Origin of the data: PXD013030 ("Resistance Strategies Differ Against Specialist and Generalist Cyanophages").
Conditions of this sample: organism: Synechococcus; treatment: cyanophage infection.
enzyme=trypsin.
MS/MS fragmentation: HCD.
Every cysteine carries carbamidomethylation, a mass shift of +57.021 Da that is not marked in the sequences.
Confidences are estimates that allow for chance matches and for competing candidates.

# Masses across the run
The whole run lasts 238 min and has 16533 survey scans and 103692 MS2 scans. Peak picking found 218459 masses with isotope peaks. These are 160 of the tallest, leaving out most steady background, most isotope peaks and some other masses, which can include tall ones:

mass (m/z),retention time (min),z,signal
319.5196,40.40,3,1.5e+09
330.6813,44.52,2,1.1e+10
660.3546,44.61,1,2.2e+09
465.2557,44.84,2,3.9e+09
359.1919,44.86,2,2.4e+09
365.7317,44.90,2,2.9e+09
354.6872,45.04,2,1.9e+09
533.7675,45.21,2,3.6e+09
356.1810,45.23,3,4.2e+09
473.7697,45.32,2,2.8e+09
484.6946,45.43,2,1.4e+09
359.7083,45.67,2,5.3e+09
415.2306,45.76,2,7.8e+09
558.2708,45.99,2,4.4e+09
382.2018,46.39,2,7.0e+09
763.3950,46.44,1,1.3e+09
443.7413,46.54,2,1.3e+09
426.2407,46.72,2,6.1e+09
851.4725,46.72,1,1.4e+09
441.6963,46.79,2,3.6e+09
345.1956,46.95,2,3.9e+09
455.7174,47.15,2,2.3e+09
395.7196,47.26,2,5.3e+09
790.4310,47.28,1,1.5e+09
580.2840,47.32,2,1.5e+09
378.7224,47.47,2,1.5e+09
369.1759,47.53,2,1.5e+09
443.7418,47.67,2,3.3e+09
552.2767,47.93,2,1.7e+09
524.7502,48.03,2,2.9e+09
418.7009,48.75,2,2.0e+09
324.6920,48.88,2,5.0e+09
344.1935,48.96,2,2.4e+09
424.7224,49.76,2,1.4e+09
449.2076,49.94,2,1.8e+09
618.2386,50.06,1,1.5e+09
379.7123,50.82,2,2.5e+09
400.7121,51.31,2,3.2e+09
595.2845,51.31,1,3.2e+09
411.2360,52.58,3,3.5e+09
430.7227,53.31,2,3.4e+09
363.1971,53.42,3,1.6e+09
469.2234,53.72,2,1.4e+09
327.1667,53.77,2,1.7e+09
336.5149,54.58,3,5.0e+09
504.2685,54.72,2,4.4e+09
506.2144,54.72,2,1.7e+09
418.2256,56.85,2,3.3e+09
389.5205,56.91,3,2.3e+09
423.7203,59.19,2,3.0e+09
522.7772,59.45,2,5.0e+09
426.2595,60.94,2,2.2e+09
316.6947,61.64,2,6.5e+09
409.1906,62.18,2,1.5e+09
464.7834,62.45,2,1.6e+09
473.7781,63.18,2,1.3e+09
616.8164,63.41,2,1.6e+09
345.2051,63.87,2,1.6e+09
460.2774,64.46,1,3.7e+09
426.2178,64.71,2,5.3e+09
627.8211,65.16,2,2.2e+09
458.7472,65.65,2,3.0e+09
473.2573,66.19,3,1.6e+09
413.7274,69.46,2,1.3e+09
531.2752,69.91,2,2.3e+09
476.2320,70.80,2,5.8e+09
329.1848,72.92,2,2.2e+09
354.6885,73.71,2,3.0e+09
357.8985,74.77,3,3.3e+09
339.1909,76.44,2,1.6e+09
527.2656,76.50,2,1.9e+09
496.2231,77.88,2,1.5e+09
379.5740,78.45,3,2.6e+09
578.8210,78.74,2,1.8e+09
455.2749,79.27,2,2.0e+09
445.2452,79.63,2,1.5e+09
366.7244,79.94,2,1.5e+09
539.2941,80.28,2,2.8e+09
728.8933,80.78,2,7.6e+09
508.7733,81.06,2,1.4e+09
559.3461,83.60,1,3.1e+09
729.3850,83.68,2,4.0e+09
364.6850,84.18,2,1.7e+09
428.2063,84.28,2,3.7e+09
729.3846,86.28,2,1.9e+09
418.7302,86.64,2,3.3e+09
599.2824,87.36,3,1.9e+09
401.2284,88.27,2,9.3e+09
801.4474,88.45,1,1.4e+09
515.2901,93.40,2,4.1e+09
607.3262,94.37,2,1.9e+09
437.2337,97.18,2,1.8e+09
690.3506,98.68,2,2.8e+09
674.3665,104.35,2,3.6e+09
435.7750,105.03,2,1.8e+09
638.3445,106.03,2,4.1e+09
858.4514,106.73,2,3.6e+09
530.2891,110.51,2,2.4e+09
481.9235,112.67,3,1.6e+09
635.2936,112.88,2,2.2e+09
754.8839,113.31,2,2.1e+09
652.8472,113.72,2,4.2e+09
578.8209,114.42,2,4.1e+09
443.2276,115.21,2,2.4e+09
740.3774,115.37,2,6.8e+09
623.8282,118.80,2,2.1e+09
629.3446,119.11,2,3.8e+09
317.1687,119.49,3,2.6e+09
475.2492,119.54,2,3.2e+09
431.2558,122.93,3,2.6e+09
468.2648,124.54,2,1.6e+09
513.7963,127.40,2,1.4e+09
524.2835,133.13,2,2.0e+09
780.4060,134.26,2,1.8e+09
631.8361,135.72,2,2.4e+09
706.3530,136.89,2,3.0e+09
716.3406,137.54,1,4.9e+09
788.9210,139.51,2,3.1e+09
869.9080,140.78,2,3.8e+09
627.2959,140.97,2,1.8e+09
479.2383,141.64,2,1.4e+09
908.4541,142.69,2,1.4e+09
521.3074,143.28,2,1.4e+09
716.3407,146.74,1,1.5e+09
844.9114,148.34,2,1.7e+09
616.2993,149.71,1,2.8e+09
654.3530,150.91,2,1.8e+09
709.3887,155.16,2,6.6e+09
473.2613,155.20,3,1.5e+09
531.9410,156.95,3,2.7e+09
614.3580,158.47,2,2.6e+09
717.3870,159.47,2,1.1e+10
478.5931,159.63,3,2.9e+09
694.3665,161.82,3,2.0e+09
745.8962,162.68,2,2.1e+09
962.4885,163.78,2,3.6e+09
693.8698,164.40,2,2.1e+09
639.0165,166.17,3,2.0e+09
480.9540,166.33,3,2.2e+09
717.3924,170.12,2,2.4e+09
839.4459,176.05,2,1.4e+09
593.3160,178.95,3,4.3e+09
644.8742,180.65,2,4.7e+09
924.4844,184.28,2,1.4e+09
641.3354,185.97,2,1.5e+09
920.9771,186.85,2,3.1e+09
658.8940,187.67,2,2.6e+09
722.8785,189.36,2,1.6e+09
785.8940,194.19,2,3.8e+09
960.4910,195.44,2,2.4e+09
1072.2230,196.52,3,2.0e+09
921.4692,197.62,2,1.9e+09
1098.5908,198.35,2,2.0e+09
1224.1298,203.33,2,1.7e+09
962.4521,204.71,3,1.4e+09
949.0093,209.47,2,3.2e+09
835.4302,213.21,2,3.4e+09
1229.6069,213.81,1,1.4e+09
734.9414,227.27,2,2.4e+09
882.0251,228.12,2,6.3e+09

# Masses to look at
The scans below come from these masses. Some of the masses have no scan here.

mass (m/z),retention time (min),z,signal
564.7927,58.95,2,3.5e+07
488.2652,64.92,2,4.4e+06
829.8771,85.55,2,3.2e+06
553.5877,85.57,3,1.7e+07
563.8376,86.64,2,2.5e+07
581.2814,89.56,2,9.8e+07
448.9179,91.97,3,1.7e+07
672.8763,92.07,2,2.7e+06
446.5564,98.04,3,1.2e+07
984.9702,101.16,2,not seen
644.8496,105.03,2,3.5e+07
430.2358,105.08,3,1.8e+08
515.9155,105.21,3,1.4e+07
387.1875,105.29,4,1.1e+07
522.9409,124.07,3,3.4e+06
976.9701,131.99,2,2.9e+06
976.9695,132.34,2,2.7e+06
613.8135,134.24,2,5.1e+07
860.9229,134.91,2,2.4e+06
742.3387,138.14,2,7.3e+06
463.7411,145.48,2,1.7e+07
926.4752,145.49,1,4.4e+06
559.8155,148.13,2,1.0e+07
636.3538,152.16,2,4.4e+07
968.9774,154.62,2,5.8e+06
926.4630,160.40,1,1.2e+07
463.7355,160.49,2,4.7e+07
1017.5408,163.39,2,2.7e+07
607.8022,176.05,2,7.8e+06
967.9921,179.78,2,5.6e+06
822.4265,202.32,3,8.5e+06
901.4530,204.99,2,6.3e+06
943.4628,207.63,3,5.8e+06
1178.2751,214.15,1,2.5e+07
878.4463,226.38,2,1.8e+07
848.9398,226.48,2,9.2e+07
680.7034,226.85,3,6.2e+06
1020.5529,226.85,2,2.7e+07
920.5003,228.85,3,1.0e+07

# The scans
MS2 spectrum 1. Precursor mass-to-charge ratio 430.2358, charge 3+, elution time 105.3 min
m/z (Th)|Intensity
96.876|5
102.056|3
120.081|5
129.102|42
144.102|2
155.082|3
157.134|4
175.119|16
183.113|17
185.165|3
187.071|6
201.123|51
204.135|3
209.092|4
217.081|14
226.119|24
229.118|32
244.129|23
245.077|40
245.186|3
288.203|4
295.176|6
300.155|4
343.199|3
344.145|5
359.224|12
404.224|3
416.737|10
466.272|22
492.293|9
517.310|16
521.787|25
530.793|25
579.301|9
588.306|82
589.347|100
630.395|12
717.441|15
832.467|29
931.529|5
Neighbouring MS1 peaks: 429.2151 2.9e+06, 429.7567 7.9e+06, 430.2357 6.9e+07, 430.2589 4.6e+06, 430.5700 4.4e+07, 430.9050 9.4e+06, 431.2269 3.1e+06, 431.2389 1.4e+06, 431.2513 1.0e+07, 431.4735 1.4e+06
Assignment: IDEVDKPGFIR - near certain
Peak identities: 102.06 imm E; 120.08 imm F; 155.08 int(PG); 175.12 y1+; 201.12 a2+; 217.08 int(DE-CO); 229.12 b2+; 244.13 int(DK); 245.08 int(DE); 288.20 y2+; 295.18 y5++; 343.20 int(VDK); 344.15 int(DEV); 359.22 y6++; 416.74 y7++; 466.27 y8++; 492.29 y4+; 521.79 y9-H2O++; 530.79 y9++; 579.30 y10-H2O++; 588.31 y10++; 589.35 y5+; 717.44 y6+; 832.47 y7+; 931.53 y8+

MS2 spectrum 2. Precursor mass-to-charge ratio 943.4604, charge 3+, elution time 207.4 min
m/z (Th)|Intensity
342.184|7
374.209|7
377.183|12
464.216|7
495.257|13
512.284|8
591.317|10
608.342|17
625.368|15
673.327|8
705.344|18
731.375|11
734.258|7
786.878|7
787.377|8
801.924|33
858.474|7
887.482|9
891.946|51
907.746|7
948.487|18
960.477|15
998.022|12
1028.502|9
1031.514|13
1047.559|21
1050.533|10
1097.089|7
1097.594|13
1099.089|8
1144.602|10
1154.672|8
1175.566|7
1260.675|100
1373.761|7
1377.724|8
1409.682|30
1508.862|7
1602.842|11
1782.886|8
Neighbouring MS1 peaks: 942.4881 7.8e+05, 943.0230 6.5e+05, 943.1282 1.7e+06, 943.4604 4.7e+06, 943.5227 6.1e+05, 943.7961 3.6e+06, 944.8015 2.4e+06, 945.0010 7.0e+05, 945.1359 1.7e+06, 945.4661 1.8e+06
Assignment: ADGM[Oxidation]DEVVVLPLYPHFSISTSGSSFR as its M+1 isotope - very likely
Peak identities: 374.21 int(PLY); 705.34 y13++; 786.88 y14++; 787.38 y14++ M+1; 891.95 y16++; 948.49 y17++; 998.02 y18++; 1028.50 y10+; 1047.56 y19++; 1097.09 y20++; 1097.59 y20++ M+1; 1175.57 y11+; 1409.68 y13+; 1782.89 y16+

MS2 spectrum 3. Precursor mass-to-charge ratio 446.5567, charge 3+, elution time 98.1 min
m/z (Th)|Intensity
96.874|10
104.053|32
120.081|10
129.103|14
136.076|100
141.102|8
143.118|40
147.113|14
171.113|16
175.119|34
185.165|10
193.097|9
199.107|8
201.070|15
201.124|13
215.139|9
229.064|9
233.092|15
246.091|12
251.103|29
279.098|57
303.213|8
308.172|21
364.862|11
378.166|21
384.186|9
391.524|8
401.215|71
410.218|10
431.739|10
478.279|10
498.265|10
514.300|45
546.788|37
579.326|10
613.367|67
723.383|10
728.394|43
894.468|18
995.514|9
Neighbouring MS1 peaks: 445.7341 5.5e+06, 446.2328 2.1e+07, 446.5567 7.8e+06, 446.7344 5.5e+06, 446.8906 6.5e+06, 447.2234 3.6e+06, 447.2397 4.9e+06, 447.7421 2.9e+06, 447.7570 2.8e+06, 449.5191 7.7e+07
Assignment: MNPTTDVFEKR - near certain
Peak identities: 104.05 imm M; 120.08 imm F; 175.12 y1+; 229.06 b2-NH3+; 246.09 b2+; 303.21 y2+; 364.86 y9+++; 498.27 y8++; 546.79 y9++; 579.33 y4+; 894.47 y7+; 995.51 y8+

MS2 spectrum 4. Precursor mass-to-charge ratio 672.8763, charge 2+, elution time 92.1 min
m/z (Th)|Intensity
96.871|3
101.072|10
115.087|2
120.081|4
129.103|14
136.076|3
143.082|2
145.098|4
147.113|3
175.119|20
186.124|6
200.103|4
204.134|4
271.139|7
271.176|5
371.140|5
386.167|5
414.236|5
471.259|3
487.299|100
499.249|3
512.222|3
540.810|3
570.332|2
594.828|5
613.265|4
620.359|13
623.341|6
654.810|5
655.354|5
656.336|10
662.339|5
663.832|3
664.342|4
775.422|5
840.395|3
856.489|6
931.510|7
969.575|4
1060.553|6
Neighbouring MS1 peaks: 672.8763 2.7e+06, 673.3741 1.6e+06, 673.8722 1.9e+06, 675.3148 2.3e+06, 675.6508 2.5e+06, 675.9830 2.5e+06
Assignment: VGKEGVISLEEGK - near certain
Peak identities: 129.10 a2+; 147.11 y1+; 186.12 y2-H2O+; 204.13 y2+; 414.24 b4+; 471.26 b5+; 570.33 b6+; 594.83 y11++; 623.34 y12++; 662.34 y6+; 775.42 y7+; 856.49 y8-H2O+; 931.51 y9+; 1060.55 y10+

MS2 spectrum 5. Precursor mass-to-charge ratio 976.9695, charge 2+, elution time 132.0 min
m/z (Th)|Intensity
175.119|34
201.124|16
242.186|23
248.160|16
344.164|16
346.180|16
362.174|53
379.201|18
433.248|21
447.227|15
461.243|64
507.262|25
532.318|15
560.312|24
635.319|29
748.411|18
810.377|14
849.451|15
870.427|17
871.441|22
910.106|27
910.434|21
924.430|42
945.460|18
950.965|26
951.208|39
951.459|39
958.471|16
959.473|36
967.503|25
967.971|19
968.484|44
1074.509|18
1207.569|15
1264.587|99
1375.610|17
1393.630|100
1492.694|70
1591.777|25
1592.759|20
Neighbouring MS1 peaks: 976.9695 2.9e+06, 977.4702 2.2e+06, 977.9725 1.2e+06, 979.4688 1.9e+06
Assignment: LTM[Oxidation]VVEGDDQTLQQMTK - near certain
Peak identities: 248.16 y2+; 344.16 b3-H2O+; 346.18 int(M[Oxidation]VV); 362.17 b3+; 379.20 y3+; 433.25 a4+; 447.23 int(TM[Oxidation]VV); 461.24 b4+; 507.26 y4+; 532.32 a5+; 560.31 b5+; 635.32 y5+; 748.41 y6+; 849.45 y7+; 967.97 p-H2O++; 1207.57 y10+; 1264.59 y11+; 1375.61 y12-H2O+; 1393.63 y12+; 1492.69 y13+; 1591.78 y14+

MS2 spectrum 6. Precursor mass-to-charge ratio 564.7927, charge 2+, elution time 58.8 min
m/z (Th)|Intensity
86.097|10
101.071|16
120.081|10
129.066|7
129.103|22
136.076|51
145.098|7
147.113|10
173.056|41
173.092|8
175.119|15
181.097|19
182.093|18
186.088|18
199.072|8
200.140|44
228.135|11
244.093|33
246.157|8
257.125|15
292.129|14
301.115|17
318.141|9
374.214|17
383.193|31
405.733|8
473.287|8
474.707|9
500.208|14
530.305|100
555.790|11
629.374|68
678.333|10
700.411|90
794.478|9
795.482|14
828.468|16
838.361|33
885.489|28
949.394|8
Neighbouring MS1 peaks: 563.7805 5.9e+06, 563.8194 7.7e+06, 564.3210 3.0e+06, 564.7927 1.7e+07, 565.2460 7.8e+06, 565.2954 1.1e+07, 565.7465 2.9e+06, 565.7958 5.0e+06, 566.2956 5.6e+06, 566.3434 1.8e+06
Assignment: DGAGQAVGVQAR - near certain
Peak identities: 101.07 imm Q; 129.07 int(GA); 173.06 b2+; 175.12 y1+; 186.09 int(GQ); 200.14 int(VQ-CO); 228.14 int(VQ); 244.09 b3+; 246.16 y2+; 257.13 int(AGQ); 301.12 b4+; 374.21 y3+; 473.29 y4+; 500.21 b6+; 530.31 y5+; 555.79 p-H2O++; 629.37 y6+; 700.41 y7+; 828.47 y8+; 885.49 y9+

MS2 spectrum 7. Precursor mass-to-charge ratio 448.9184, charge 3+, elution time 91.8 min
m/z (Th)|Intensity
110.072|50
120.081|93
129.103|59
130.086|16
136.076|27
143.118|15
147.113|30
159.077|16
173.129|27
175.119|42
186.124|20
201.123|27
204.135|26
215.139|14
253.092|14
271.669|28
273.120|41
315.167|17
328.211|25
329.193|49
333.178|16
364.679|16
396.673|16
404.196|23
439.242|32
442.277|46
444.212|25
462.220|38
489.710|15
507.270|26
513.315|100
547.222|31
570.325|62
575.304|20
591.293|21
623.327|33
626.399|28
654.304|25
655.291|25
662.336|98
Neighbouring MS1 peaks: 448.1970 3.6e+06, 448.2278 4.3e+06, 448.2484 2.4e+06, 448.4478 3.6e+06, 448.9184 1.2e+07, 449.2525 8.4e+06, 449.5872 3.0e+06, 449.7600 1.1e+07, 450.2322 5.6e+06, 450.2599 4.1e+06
The same neutral mass as scan 4, at another charge and at about the same time. Shared peaks include that scan's b6+, y1+, y2+ and y6+.
Assignment: VGKEGVISLEEGK - near certain
Peak identities: 129.10 a2+; 130.09 y1-NH3+; 147.11 y1+; 186.12 y2-H2O+; 204.14 y2+; 315.17 y3-H2O+; 333.18 y3+; 444.21 y4-H2O+; 462.22 y4+; 570.33 b6+; 575.30 y5+; 662.34 y6+

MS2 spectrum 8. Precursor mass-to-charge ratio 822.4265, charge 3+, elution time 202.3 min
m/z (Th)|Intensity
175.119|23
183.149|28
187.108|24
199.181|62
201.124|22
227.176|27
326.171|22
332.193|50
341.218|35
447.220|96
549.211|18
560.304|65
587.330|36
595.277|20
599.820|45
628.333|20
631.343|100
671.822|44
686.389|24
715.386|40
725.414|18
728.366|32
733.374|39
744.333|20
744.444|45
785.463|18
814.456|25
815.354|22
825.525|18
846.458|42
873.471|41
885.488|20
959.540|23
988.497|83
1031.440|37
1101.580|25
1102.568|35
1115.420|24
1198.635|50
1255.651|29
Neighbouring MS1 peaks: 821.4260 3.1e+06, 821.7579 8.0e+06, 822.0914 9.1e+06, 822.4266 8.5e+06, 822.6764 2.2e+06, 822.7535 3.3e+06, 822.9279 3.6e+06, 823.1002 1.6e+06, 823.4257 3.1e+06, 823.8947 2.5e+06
Assignment: none found

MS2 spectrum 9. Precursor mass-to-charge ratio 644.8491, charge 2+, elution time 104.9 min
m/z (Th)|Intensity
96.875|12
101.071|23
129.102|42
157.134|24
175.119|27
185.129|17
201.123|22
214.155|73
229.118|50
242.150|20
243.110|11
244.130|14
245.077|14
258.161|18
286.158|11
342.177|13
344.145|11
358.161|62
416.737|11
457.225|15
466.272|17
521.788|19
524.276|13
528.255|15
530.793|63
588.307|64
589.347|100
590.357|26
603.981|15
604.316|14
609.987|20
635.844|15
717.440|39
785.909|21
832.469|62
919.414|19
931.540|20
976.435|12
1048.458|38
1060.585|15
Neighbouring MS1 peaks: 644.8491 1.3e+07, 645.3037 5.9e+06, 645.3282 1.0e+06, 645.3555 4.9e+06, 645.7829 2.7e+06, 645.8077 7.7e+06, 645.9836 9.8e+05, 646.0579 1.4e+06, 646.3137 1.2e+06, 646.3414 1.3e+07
Same neutral mass as scan 1, at another charge and at about the same time. The peaks in common include scan 1's y5+, y6+, y7+, y7++, y8+, y8++, y9++ and y10++.
Assignment: IDEVDKPGFIR - near certain
Peak identities: 175.12 y1+; 201.12 a2+; 229.12 b2+; 244.13 int(DK); 245.08 int(DE); 344.15 int(DEV); 358.16 b3+; 416.74 y7++; 457.23 b4+; 466.27 y8++; 521.79 y9-H2O++; 530.79 y9++; 588.31 y10++; 589.35 y5+; 635.84 p-H2O++; 717.44 y6+; 832.47 y7+; 931.54 y8+; 1060.59 y9+

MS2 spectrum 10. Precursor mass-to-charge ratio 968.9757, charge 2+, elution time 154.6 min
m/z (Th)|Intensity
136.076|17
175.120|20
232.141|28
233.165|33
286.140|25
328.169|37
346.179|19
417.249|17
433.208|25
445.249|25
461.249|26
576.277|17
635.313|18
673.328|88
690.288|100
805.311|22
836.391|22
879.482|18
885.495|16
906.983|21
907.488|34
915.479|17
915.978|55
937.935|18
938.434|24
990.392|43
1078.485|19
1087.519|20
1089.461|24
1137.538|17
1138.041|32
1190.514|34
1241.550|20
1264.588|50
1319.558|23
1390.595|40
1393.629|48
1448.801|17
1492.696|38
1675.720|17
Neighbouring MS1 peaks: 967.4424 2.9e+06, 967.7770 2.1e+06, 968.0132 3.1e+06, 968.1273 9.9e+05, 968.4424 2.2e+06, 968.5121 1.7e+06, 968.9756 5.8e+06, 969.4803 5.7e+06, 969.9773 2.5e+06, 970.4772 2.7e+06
Relative to scan 5, this peptide measures about 15.99 Da lighter. The peaks in common include scan 5's y5+, y11+, y12+ and y13+. Shifted by that mass: scan 5's b3+ to 346.18, b4+ to 445.25.
Assignment: LTMVVEGDDQTLQQMTK - very likely
Peak identities: 286.14 int(VEG); 328.17 b3-H2O+; 346.18 b3+; 445.25 b4+; 635.31 y5+; 1264.59 y11+; 1393.63 y12+; 1492.70 y13+

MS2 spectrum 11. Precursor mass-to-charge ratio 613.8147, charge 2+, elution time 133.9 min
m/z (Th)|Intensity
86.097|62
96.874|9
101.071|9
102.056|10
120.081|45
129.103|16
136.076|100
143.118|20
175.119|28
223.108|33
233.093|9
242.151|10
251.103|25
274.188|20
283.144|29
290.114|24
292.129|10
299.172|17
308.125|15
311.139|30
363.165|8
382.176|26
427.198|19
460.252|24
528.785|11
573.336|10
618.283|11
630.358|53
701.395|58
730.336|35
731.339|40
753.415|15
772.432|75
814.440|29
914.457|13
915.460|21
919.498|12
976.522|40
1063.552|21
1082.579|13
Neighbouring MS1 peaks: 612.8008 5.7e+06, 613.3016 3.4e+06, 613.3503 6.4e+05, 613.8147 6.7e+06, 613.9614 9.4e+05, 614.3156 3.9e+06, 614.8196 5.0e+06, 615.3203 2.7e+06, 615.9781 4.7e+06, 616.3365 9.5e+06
Assignment: YSGFAAGLGVER - near certain
Peak identities: 86.10 imm L/I; 102.06 imm E; 120.08 imm F; 136.08 imm Y; 175.12 y1+; 223.11 a2+; 233.09 b2-H2O+; 242.15 int(AGL); 251.10 b2+; 290.11 b3-H2O+; 292.13 int(SGF); 299.17 int(AGLG); 308.13 b3+; 363.17 int(SGFA); 460.25 y4+; 573.34 y5+; 630.36 y6+; 701.40 y7+; 772.43 y8+; 919.50 y9+; 976.52 y10+; 1063.55 y11+

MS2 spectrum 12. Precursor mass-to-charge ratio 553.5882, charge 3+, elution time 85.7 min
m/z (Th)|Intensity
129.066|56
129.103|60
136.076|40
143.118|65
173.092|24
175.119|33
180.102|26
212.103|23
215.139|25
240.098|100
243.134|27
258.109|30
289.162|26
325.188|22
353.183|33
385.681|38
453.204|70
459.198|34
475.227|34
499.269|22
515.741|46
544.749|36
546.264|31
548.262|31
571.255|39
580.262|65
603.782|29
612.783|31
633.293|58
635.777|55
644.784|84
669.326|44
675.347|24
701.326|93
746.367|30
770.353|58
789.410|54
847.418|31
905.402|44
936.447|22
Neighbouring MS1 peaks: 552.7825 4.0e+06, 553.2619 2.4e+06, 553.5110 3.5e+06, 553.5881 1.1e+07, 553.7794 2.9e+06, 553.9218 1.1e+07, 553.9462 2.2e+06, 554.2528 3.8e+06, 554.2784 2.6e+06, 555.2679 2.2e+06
Assignment: EQLEELM[Oxidation]HSAGEGGR - near certain
Peak identities: 129.07 int(AG); 175.12 y1+; 215.14 int(LE-CO); 240.10 b2-H2O+; 243.13 int(LE); 258.11 b2+; 289.16 y3+; 353.18 b3-H2O+; 385.68 y8++; 459.20 y9++; 475.23 y5+; 515.74 y10++; 546.26 y6+; 548.26 y11-CH4SO++; 571.26 y11-H2O++; 580.26 y11++; 612.78 y12-CH4SO++; 633.29 y7+; 635.78 y12-H2O++; 644.78 y12++; 669.33 y13-CH4SO++; 701.33 y13++; 770.35 y8+

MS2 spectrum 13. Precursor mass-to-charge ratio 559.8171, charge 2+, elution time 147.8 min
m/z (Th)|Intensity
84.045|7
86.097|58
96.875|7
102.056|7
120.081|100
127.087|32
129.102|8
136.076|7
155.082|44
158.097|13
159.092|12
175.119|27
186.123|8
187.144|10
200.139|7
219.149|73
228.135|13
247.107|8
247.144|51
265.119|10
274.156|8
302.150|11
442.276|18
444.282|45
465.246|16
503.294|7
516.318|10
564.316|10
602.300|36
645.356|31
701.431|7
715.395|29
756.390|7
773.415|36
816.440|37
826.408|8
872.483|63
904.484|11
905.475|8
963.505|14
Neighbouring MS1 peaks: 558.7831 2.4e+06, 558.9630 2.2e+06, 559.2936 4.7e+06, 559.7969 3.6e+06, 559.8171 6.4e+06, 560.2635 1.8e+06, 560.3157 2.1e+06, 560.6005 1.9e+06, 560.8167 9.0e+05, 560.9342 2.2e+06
Assignment: FVVQELVER - near certain
Peak identities: 84.05 imm E-H2O; 86.10 imm L/I; 102.06 imm E; 120.08 imm F; 175.12 y1+; 200.14 int(VQ-CO); 219.15 a2+; 228.14 int(VQ); 247.14 b2+; 516.32 y4+; 645.36 y5+; 756.39 y6-NH3+; 773.42 y6+; 872.48 y7+

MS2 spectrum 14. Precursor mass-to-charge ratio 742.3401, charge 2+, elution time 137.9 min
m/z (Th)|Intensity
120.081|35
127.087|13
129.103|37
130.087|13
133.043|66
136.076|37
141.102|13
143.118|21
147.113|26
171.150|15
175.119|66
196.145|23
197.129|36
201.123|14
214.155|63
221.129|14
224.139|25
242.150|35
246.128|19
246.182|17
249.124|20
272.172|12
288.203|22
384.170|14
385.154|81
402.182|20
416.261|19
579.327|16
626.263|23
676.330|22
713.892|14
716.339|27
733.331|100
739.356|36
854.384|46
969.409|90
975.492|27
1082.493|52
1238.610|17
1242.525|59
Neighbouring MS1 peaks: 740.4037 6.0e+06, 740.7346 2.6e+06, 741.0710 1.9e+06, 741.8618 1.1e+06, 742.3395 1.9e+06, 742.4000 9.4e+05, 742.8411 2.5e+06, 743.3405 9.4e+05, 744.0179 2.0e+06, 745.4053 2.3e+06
Assignment: QLCLDDCYQIR - near certain
Peak identities: 133.04 imm C(cam); 136.08 imm Y; 175.12 y1+; 214.16 a2+; 224.14 b2-H2O+; 242.15 b2+; 288.20 y2+; 384.17 b3-H2O+; 385.15 b3-NH3+; 402.18 b3+; 416.26 y3+; 579.33 y4+; 733.33 p-H2O++; 739.36 y5+; 854.38 y6+; 969.41 y7+; 1082.49 y8+; 1242.53 y9+

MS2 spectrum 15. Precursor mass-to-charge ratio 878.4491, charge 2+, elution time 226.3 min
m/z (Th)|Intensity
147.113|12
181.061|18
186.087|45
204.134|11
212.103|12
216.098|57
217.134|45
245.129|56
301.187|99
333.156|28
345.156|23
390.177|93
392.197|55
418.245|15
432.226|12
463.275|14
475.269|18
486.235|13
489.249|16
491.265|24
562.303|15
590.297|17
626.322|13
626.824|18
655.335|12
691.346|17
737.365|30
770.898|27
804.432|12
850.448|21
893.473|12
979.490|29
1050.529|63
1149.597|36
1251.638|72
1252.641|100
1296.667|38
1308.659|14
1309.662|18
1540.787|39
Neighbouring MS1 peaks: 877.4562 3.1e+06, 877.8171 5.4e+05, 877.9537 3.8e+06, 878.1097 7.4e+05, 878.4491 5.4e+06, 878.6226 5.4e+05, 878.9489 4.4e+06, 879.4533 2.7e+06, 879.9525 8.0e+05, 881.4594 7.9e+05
Assignment: SQPFFVAEIFTGMPGK - very likely
Peak identities: 147.11 y1+; 204.13 y2+; 216.10 b2+; 301.19 y3+; 392.20 int(PFF); 432.23 y4+; 489.25 y5+; 491.27 int(PFFV); 562.30 int(PFFVA); 590.30 y6+; 691.35 int(PFFVAE); 737.37 y7+; 770.90 y14++; 850.45 y8+; 979.49 y9+; 1050.53 y10+; 1149.60 y11+; 1296.67 y12+; 1540.79 y14+

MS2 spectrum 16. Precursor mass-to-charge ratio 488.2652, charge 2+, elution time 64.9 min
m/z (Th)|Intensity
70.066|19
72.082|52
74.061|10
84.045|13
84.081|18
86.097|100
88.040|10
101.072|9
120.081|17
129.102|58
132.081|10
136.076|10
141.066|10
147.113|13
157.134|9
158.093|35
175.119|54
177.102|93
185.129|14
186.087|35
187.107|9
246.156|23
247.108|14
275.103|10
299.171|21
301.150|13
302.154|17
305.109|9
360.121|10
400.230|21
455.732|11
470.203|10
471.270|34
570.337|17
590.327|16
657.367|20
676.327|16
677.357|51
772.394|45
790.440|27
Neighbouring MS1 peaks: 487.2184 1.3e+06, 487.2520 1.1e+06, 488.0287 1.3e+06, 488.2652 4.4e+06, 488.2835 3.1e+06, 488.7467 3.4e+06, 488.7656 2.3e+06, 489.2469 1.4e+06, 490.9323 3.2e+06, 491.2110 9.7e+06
Assignment: NALSTAATAR - near certain
Peak identities: 74.06 imm T; 86.10 imm L/I; 157.13 int(AL-CO); 158.09 a2+; 175.12 y1+; 185.13 int(AL); 186.09 b2+; 246.16 y2+; 299.17 b3+; 400.23 y4-H2O+; 471.27 y5-H2O+; 590.33 y6+; 677.36 y7+; 790.44 y8+

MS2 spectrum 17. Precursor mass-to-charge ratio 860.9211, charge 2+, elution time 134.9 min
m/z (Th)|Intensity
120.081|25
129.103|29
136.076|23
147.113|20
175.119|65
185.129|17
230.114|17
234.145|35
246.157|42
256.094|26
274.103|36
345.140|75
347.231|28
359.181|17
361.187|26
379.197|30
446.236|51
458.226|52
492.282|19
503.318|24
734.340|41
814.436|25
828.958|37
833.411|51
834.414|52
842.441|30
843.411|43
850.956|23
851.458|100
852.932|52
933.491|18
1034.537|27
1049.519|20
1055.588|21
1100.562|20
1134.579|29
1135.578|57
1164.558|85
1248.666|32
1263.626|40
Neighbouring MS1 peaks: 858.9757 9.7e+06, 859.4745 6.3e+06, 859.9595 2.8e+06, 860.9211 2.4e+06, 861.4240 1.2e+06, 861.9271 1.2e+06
Assignment: DSAALVDEM[Oxidation]QAAGVISK - very likely
Peak identities: 129.10 y1-H2O+; 147.11 y1+; 230.11 int(SAA); 234.15 y2+; 256.09 b3-H2O+; 274.10 b3+; 345.14 b4+; 347.23 y3+; 458.23 b5+; 503.32 y5+; 1049.52 y10+; 1100.56 y11-CH4SO+; 1164.56 y11+; 1263.63 y12+

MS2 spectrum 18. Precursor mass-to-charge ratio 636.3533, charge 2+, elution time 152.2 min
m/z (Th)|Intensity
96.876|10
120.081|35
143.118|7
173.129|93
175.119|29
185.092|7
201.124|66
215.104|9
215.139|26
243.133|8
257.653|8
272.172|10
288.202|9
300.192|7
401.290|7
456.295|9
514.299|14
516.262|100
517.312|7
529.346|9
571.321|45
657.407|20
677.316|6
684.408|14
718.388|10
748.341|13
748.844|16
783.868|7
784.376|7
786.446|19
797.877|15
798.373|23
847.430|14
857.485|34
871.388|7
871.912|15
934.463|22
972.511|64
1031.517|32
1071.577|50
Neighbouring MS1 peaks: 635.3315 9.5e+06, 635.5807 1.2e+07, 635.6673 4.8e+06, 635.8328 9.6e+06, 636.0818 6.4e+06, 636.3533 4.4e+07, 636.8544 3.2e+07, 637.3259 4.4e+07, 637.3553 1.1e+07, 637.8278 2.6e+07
Assignment: SIVDAEQQLLR - near certain
Peak identities: 173.13 a2+; 175.12 y1+; 201.12 b2+; 215.10 int(VD); 288.20 y2+; 300.19 b3+; 401.29 y3+; 529.35 y4+; 657.41 y5+; 786.45 y6+; 857.49 y7+; 972.51 y8+; 1071.58 y9+
Apparently also in the isolation window: EIPSEFDALPR/2 at m/z 637.33, with 243.13 b2+; 272.17 y2+; 456.30 y4+; 571.32 y5+; 718.39 y6+; 847.43 y7+; 934.46 y8+; 1031.52 y9+

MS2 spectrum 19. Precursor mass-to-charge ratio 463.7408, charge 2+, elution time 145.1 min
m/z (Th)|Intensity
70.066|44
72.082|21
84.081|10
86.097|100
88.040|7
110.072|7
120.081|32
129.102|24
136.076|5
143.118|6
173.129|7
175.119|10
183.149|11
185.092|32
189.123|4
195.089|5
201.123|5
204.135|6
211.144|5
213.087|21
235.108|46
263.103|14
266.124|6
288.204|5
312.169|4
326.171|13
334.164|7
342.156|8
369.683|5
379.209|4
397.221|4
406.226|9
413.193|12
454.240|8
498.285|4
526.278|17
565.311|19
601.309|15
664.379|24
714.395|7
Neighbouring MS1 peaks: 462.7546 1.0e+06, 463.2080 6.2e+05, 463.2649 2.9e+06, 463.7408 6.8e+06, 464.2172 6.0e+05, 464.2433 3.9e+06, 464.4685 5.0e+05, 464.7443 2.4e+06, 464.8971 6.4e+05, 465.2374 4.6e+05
Assignment: DPLFGHALG - near certain
Peak identities: 70.07 imm P; 86.10 imm L/I; 88.04 a1+; 110.07 imm H; 120.08 imm F; 183.15 int(PL-CO); 185.09 a2+; 189.12 y2+; 195.09 int(GH); 211.14 int(PL); 213.09 b2+; 266.12 int(GHA); 326.17 b3+; 334.16 b6++; 342.16 int(FGH); 369.68 b7++; 379.21 y4-H2O+; 397.22 y4+; 406.23 y8++; 413.19 int(FGHA); 454.24 y5+; 601.31 y6+; 714.40 y7+

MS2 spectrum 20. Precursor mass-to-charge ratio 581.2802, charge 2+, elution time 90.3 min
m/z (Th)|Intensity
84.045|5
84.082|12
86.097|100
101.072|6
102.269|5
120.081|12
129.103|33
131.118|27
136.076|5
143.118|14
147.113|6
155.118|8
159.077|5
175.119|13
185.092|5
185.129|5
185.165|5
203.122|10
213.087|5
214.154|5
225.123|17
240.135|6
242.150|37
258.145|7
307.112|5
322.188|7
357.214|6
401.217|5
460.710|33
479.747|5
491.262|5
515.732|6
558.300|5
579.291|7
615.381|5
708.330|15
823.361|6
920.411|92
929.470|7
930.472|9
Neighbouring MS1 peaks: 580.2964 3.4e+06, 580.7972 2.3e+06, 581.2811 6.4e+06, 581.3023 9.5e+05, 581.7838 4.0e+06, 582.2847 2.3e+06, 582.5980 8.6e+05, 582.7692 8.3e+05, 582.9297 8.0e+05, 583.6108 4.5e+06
Assignment: IQPDEGAEFR - near certain
Peak identities: 84.05 imm E-H2O; 86.10 imm L/I; 101.07 imm Q; 120.08 imm F; 175.12 y1+; 185.09 int(PD-CO); 213.09 int(PD); 214.15 a2+; 225.12 b2-NH3+; 242.15 b2+; 322.19 y2+; 460.71 y8++; 515.73 y9-H2O++; 579.29 y5+; 708.33 y6+; 823.36 y7+; 920.41 y8+

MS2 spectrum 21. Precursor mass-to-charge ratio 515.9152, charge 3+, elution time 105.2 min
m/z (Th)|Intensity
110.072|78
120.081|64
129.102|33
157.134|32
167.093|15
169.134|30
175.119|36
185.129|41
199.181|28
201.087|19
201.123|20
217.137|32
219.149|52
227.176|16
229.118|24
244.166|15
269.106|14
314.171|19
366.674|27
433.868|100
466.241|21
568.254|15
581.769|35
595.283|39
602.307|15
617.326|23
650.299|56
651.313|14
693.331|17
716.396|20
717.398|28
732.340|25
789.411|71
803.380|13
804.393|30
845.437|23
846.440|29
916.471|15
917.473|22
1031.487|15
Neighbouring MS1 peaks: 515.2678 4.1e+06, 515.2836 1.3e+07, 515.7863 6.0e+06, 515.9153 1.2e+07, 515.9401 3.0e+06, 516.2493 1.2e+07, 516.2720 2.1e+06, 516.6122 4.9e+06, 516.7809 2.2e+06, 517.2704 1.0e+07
Assignment: FVHMDIAHEYQR - near certain
Peak identities: 110.07 imm H; 120.08 imm F; 175.12 y1+; 219.15 a2+; 366.67 y5++; 433.87 y10+++; 466.24 y3+; 581.77 y9++; 595.28 y4+; 650.30 y10++; 732.34 y5+; 803.38 y6+; 916.47 y7+; 1031.49 y8+

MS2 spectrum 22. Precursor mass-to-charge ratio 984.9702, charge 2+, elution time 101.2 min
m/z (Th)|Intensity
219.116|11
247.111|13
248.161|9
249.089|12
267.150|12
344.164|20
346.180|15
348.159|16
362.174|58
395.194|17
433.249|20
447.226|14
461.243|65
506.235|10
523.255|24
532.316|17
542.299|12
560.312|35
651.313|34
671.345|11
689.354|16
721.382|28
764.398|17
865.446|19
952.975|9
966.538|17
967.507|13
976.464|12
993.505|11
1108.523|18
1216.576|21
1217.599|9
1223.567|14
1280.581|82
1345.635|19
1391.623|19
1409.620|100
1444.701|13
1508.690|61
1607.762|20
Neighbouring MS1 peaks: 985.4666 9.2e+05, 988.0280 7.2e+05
Compared with scan 5, the neutral mass is about 16.00 Da heavier. The peaks in common include that scan's b3+, b4+, b5+ and y2+. Shifted by that mass: that scan's y3+ to 395.19, y4+ to 523.26, y5+ to 651.31, y6+ to 764.40, y7+ to 865.45.
Assignment: LTM[Oxidation]VVEGDDQTLQQM[Oxidation]TK - near certain
Peak identities: 219.12 int(M[Oxidation]V-CO); 247.11 int(M[Oxidation]V); 248.16 y2+; 249.09 int(TM[Oxidation]); 344.16 b3-H2O+; 346.18 int(M[Oxidation]VV); 348.16 int(TM[Oxidation]V); 362.17 b3+; 395.19 y3+; 433.25 a4+; 447.23 int(TM[Oxidation]VV); 461.24 b4+; 523.26 y4+; 532.32 a5+; 542.30 b5-H2O+; 560.31 b5+; 651.31 y5+; 671.35 b6-H2O+; 689.35 b6+; 764.40 y6+; 865.45 y7+; 993.51 y8+; 1108.52 y9+; 1216.58 y11-CH4SO+; 1223.57 y10+; 1280.58 y11+; 1391.62 y12-H2O+; 1409.62 y12+; 1444.70 y13-CH4SO+; 1508.69 y13+; 1607.76 y14+

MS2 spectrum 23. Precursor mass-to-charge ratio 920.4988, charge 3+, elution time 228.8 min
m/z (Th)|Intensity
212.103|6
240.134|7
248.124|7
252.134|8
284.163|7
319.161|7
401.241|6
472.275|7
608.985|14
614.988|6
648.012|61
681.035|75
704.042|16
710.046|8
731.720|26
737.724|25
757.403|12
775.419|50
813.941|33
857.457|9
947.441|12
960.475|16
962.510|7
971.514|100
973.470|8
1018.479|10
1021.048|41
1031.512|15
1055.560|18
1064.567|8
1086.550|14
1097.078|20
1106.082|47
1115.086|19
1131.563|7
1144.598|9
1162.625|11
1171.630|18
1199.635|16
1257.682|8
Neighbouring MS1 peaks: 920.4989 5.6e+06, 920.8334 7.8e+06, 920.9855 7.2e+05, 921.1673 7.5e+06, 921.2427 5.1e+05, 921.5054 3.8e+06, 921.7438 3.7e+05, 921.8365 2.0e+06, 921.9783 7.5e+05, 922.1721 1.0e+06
Assignment: KLM[Oxidation]SPEAEAILKDAISEVVSTLVASAA - near certain
Peak identities: 248.12 y3+; 319.16 y4+; 401.24 int(VSTL); 757.40 b14++; 813.94 b15++; 857.46 b16++; 962.51 b18-H2O++; 971.51 b18++; 973.47 b9+; 1021.05 b19++; 1055.56 b20-H2O++; 1064.57 b20++; 1086.55 b10+; 1106.08 b21-H2O++; 1115.09 b21++; 1162.63 b22-H2O++; 1171.63 b22++; 1199.64 b11+

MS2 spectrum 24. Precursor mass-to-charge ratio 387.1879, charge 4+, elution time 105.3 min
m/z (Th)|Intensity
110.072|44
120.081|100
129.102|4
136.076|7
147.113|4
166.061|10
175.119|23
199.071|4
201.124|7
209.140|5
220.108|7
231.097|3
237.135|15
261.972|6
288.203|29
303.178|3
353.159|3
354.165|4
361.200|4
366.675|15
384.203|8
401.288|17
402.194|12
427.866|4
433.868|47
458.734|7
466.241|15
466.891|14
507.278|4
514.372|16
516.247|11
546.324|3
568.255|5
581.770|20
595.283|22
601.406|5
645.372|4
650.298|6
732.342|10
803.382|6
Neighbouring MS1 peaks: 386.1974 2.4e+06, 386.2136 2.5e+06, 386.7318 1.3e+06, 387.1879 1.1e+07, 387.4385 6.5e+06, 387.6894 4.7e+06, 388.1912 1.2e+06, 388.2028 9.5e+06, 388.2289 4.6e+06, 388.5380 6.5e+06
Same neutral mass as scan 21, in a different charge state and at about the same time. The peaks in common include that scan's y3+, y4+, y5+, y5++, y6+, y9++, y10++ and y10+++.
Assignment: FVHMDIAHEYQR - near certain
Peak identities: 110.07 imm H; 120.08 imm F; 136.08 imm Y; 175.12 y1+; 209.14 int(VH-CO); 237.14 int(VH); 303.18 y2+; 366.68 y5++; 384.20 b3+; 402.19 y6++; 433.87 y10+++; 458.73 y7++; 466.24 y3+; 466.89 y11+++; 516.25 y8++; 581.77 y9++; 595.28 y4+; 650.30 y10++; 732.34 y5+; 803.38 y6+

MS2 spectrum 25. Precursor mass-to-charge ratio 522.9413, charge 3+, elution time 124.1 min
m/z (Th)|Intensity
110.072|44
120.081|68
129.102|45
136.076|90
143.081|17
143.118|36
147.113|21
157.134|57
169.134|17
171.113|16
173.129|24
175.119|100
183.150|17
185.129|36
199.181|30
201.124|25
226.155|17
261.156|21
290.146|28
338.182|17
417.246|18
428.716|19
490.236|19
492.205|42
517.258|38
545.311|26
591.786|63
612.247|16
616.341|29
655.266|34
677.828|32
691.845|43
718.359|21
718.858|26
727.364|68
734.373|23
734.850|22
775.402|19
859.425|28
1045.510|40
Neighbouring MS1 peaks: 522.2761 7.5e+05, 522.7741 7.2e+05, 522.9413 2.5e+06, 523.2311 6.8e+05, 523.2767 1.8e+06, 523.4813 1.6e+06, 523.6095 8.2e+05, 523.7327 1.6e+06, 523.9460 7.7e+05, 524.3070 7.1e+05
Assignment: LATVHWNEAQLER - near certain
Peak identities: 110.07 imm H; 157.13 a2+; 173.13 int(TV-CO); 175.12 y1+; 185.13 b2+; 201.12 int(TV); 338.18 int(TVH); 417.25 y3+; 517.26 p-NH3+++; 591.79 y9++; 616.34 y5+; 691.85 y11++; 718.36 y12-H2O++; 718.86 y12-H2O++ M+1; 727.36 y12++; 859.43 y7+; 1045.51 y8+

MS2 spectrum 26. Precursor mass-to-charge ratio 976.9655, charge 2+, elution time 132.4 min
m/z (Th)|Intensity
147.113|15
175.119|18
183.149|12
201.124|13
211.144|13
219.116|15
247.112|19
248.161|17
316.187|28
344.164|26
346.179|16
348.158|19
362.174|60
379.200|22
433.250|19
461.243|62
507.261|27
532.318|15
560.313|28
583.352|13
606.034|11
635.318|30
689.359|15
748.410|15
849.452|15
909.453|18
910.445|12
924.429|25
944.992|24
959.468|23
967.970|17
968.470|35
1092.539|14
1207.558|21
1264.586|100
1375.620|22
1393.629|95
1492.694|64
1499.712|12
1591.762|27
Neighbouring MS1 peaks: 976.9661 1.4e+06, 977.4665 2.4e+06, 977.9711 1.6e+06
The same precursor as scan 5 and at about the same time. Recurring here: scan 5's y5+, y6+, y7+, y10+, y11+, y12+, y13+ and y14+.
Assignment: LTM[Oxidation]VVEGDDQTLQQMTK - very likely
Peak identities: 147.11 y1+; 219.12 int(M[Oxidation]V-CO); 247.11 int(M[Oxidation]V); 248.16 y2+; 344.16 b3-H2O+; 346.18 int(M[Oxidation]VV); 348.16 int(TM[Oxidation]V); 362.17 b3+; 379.20 y3+; 433.25 a4+; 461.24 b4+; 507.26 y4+; 532.32 a5+; 560.31 b5+; 635.32 y5+; 689.36 b6+; 748.41 y6+; 849.45 y7+; 967.97 p-H2O++; 968.47 p-NH3++; 1092.54 y9+; 1207.56 y10+; 1264.59 y11+; 1375.62 y12-H2O+; 1393.63 y12+; 1492.69 y13+; 1591.76 y14+

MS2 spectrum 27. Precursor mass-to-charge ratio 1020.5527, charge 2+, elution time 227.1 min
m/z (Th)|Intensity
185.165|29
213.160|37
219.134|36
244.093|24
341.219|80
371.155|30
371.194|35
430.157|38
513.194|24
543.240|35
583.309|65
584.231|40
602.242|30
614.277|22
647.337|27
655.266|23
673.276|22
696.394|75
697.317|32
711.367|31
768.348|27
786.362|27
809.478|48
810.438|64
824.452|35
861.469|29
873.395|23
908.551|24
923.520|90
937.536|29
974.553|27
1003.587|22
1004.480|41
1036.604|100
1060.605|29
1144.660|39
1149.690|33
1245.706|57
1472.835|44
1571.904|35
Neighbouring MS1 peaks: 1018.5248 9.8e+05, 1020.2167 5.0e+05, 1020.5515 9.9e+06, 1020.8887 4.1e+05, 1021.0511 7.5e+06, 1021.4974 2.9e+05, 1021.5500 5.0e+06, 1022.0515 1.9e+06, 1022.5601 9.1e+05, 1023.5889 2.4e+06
Assignment: LVQPASDVLILADQDATASL - very likely
Peak identities: 185.17 a2+; 213.16 b2+; 219.13 y2+; 341.22 b3+; 371.16 int(PASD); 430.16 int(ADQD); 583.31 int(PASDVL); 711.37 b7+; 810.44 b8+; 873.40 y9-H2O+; 923.52 b9+; 1036.60 b10+; 1149.69 b11+
Apparently also in the isolation window: VVDGVVNLTGLLTLGSGEGLK/2 at m/z 1021.09, with 371.19 b4+; 647.34 y7+; 861.47 y9+; 974.55 y10+; 1144.66 y12+; 1245.71 y13+; 1472.84 y15+; 1571.90 y16+

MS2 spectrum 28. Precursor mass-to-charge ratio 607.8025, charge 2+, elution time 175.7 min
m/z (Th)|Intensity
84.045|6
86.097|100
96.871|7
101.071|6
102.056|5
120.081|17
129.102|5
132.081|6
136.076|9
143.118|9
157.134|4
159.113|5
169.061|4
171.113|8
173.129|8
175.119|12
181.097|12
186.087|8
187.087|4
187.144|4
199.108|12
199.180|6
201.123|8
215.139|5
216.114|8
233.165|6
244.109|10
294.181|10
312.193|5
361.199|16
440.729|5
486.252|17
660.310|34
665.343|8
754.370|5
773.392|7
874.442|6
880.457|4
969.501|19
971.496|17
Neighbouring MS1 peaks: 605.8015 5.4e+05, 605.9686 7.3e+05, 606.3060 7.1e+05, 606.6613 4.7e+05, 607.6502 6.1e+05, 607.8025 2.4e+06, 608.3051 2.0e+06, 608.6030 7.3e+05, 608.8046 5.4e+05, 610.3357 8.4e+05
Assignment: GWPTIPSDWR - near certain
Peak identities: 86.10 imm L/I; 171.11 int(PT-CO); 175.12 y1+; 181.10 int(PT-H2O); 187.14 int(TI-CO); 199.11 int(PT); 215.14 int(TI); 216.11 a2+; 244.11 b2+; 294.18 int(PTI-H2O); 312.19 int(PTI); 361.20 y2+; 486.25 y8++; 660.31 y5+; 773.39 y6+; 874.44 y7+; 971.50 y8+

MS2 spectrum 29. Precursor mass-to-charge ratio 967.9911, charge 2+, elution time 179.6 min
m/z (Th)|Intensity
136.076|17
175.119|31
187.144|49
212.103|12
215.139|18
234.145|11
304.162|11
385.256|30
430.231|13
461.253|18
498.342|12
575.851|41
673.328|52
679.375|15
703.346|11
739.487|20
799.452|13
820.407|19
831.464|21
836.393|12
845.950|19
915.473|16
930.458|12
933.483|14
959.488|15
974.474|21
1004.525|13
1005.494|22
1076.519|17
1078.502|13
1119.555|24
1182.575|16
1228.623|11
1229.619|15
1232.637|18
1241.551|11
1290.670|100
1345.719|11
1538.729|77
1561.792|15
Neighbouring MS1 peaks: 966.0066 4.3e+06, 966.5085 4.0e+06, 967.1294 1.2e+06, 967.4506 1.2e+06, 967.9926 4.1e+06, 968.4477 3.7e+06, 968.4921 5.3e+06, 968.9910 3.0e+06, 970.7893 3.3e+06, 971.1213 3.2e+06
Assignment: QMLEAAEKEIRTTEER as its M+1 isotope - long shot; FQM[Oxidation]GLIADIQAPDLETR as its M+1 isotope - long shot
Another sequence also explains some of the peaks.
Peak identities (top candidate): 175.12 y1+; 304.16 y2+; 1290.67 y10+; 1561.79 y13+

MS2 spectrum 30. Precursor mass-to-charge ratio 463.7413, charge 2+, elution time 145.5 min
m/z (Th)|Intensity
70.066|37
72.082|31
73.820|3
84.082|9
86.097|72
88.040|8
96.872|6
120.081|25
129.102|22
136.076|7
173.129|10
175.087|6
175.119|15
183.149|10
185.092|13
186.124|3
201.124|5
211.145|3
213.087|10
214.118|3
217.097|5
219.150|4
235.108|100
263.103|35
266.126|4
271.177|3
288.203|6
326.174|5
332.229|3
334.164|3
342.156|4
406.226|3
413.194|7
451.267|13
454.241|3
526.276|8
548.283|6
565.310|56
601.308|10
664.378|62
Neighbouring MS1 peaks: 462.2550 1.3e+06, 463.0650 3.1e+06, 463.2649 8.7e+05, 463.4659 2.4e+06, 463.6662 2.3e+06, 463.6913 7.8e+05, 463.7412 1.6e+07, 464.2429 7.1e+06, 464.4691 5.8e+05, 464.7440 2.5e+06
Same precursor as scan 19 and at about the same time. The peaks in common include that scan's b2+, b3+, b6++, y5+, y6+ and y8++.
Assignment: DPLFGHALG - likely
Peak identities: 70.07 imm P; 86.10 imm L/I; 88.04 a1+; 120.08 imm F; 185.09 a2+; 213.09 b2+; 266.13 int(GHA); 326.17 b3+; 334.16 b6++; 342.16 int(FGH); 406.23 y8++; 413.19 int(FGHA); 454.24 y5+; 601.31 y6+

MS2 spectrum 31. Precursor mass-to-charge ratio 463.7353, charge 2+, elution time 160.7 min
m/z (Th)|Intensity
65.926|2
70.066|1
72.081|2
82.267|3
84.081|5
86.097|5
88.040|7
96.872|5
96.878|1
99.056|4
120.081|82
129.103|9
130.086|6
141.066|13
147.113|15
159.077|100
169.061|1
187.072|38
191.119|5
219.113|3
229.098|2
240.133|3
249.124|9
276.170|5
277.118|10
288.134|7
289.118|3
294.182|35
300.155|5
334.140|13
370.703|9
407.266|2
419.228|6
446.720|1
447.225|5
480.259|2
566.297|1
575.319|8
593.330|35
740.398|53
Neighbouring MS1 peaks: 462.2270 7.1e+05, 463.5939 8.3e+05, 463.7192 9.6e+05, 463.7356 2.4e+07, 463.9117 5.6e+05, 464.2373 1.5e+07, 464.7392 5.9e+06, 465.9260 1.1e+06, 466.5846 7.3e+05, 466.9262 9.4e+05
Assignment: DAFEGIFK - near certain
Peak identities: 84.08 imm K-NH3; 86.10 imm L/I; 88.04 a1+; 120.08 imm F; 129.10 y1-H2O+; 130.09 y1-NH3+; 147.11 y1+; 159.08 a2+; 169.06 b2-H2O+; 187.07 b2+; 191.12 int(AF-CO); 219.11 int(AF); 249.12 int(FE-CO); 276.17 y2-H2O+; 277.12 int(FE); 294.18 y2+; 300.16 int(EGI); 334.14 b3+; 370.70 y6++; 407.27 y3+; 447.23 int(FEGI); 575.32 y5-H2O+; 593.33 y5+; 740.40 y6+

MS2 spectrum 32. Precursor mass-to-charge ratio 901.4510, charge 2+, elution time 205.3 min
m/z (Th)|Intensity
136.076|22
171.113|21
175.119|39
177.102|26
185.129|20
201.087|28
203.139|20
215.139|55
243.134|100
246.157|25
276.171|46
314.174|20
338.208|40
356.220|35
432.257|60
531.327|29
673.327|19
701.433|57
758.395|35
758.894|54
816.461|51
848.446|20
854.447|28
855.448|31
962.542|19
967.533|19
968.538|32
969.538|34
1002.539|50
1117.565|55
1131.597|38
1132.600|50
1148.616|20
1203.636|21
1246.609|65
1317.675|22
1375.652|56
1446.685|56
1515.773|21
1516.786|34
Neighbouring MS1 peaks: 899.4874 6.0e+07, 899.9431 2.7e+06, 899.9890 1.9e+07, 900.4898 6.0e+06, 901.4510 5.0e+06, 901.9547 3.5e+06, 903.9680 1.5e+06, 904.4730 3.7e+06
Assignment: ELLAEEDWDGLVSVAR - near certain
Peak identities: 171.11 int(GL); 175.12 y1+; 185.13 int(LA); 201.09 int(AE); 215.14 a2+; 243.13 b2+; 246.16 y2+; 314.17 int(LAE); 338.21 b3-H2O+; 356.22 b3+; 432.26 y4+; 531.33 y5+; 701.43 y7+; 816.46 y8+; 1002.54 y9+; 1117.57 y10+; 1246.61 y11+; 1375.65 y12+; 1446.69 y13+

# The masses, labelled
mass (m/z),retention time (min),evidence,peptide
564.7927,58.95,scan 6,DGAGQAVGVQAR
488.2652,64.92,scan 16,NALSTAATAR
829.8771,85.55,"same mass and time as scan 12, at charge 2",EQLEELM[Oxidation]HSAGEGGR
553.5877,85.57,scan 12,EQLEELM[Oxidation]HSAGEGGR
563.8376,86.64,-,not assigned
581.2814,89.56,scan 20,IQPDEGAEFR
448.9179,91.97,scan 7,VGKEGVISLEEGK
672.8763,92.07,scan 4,VGKEGVISLEEGK
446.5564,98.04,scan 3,MNPTTDVFEKR
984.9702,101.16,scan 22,LTM[Oxidation]VVEGDDQTLQQM[Oxidation]TK
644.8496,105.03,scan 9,IDEVDKPGFIR
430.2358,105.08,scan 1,IDEVDKPGFIR
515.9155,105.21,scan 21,FVHMDIAHEYQR
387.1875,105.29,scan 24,FVHMDIAHEYQR
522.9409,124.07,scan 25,LATVHWNEAQLER
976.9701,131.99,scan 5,LTM[Oxidation]VVEGDDQTLQQMTK
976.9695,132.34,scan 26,LTM[Oxidation]VVEGDDQTLQQMTK
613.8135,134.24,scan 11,YSGFAAGLGVER
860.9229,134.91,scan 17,DSAALVDEM[Oxidation]QAAGVISK
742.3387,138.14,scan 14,QLCLDDCYQIR
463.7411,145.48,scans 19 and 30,DPLFGHALG
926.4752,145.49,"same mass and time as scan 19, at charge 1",DPLFGHALG
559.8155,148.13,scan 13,FVVQELVER
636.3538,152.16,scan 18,SIVDAEQQLLR
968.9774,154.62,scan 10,LTMVVEGDDQTLQQMTK
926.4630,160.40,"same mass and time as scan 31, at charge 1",DAFEGIFK
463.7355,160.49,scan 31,DAFEGIFK
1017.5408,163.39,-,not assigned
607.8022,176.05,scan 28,GWPTIPSDWR
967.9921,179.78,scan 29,QMLEAAEKEIRTTEER as its M+1 isotope (only a guess)
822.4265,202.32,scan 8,not assigned
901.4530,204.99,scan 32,ELLAEEDWDGLVSVAR
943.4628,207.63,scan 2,ADGM[Oxidation]DEVVVLPLYPHFSISTSGSSFR as its M+1 isotope
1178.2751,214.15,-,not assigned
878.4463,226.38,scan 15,SQPFFVAEIFTGMPGK
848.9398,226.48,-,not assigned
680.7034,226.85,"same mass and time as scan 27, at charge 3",LVQPASDVLILADQDATASL
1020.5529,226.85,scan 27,LVQPASDVLILADQDATASL
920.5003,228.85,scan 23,KLM[Oxidation]SPEAEAILKDAISEVVSTLVASAA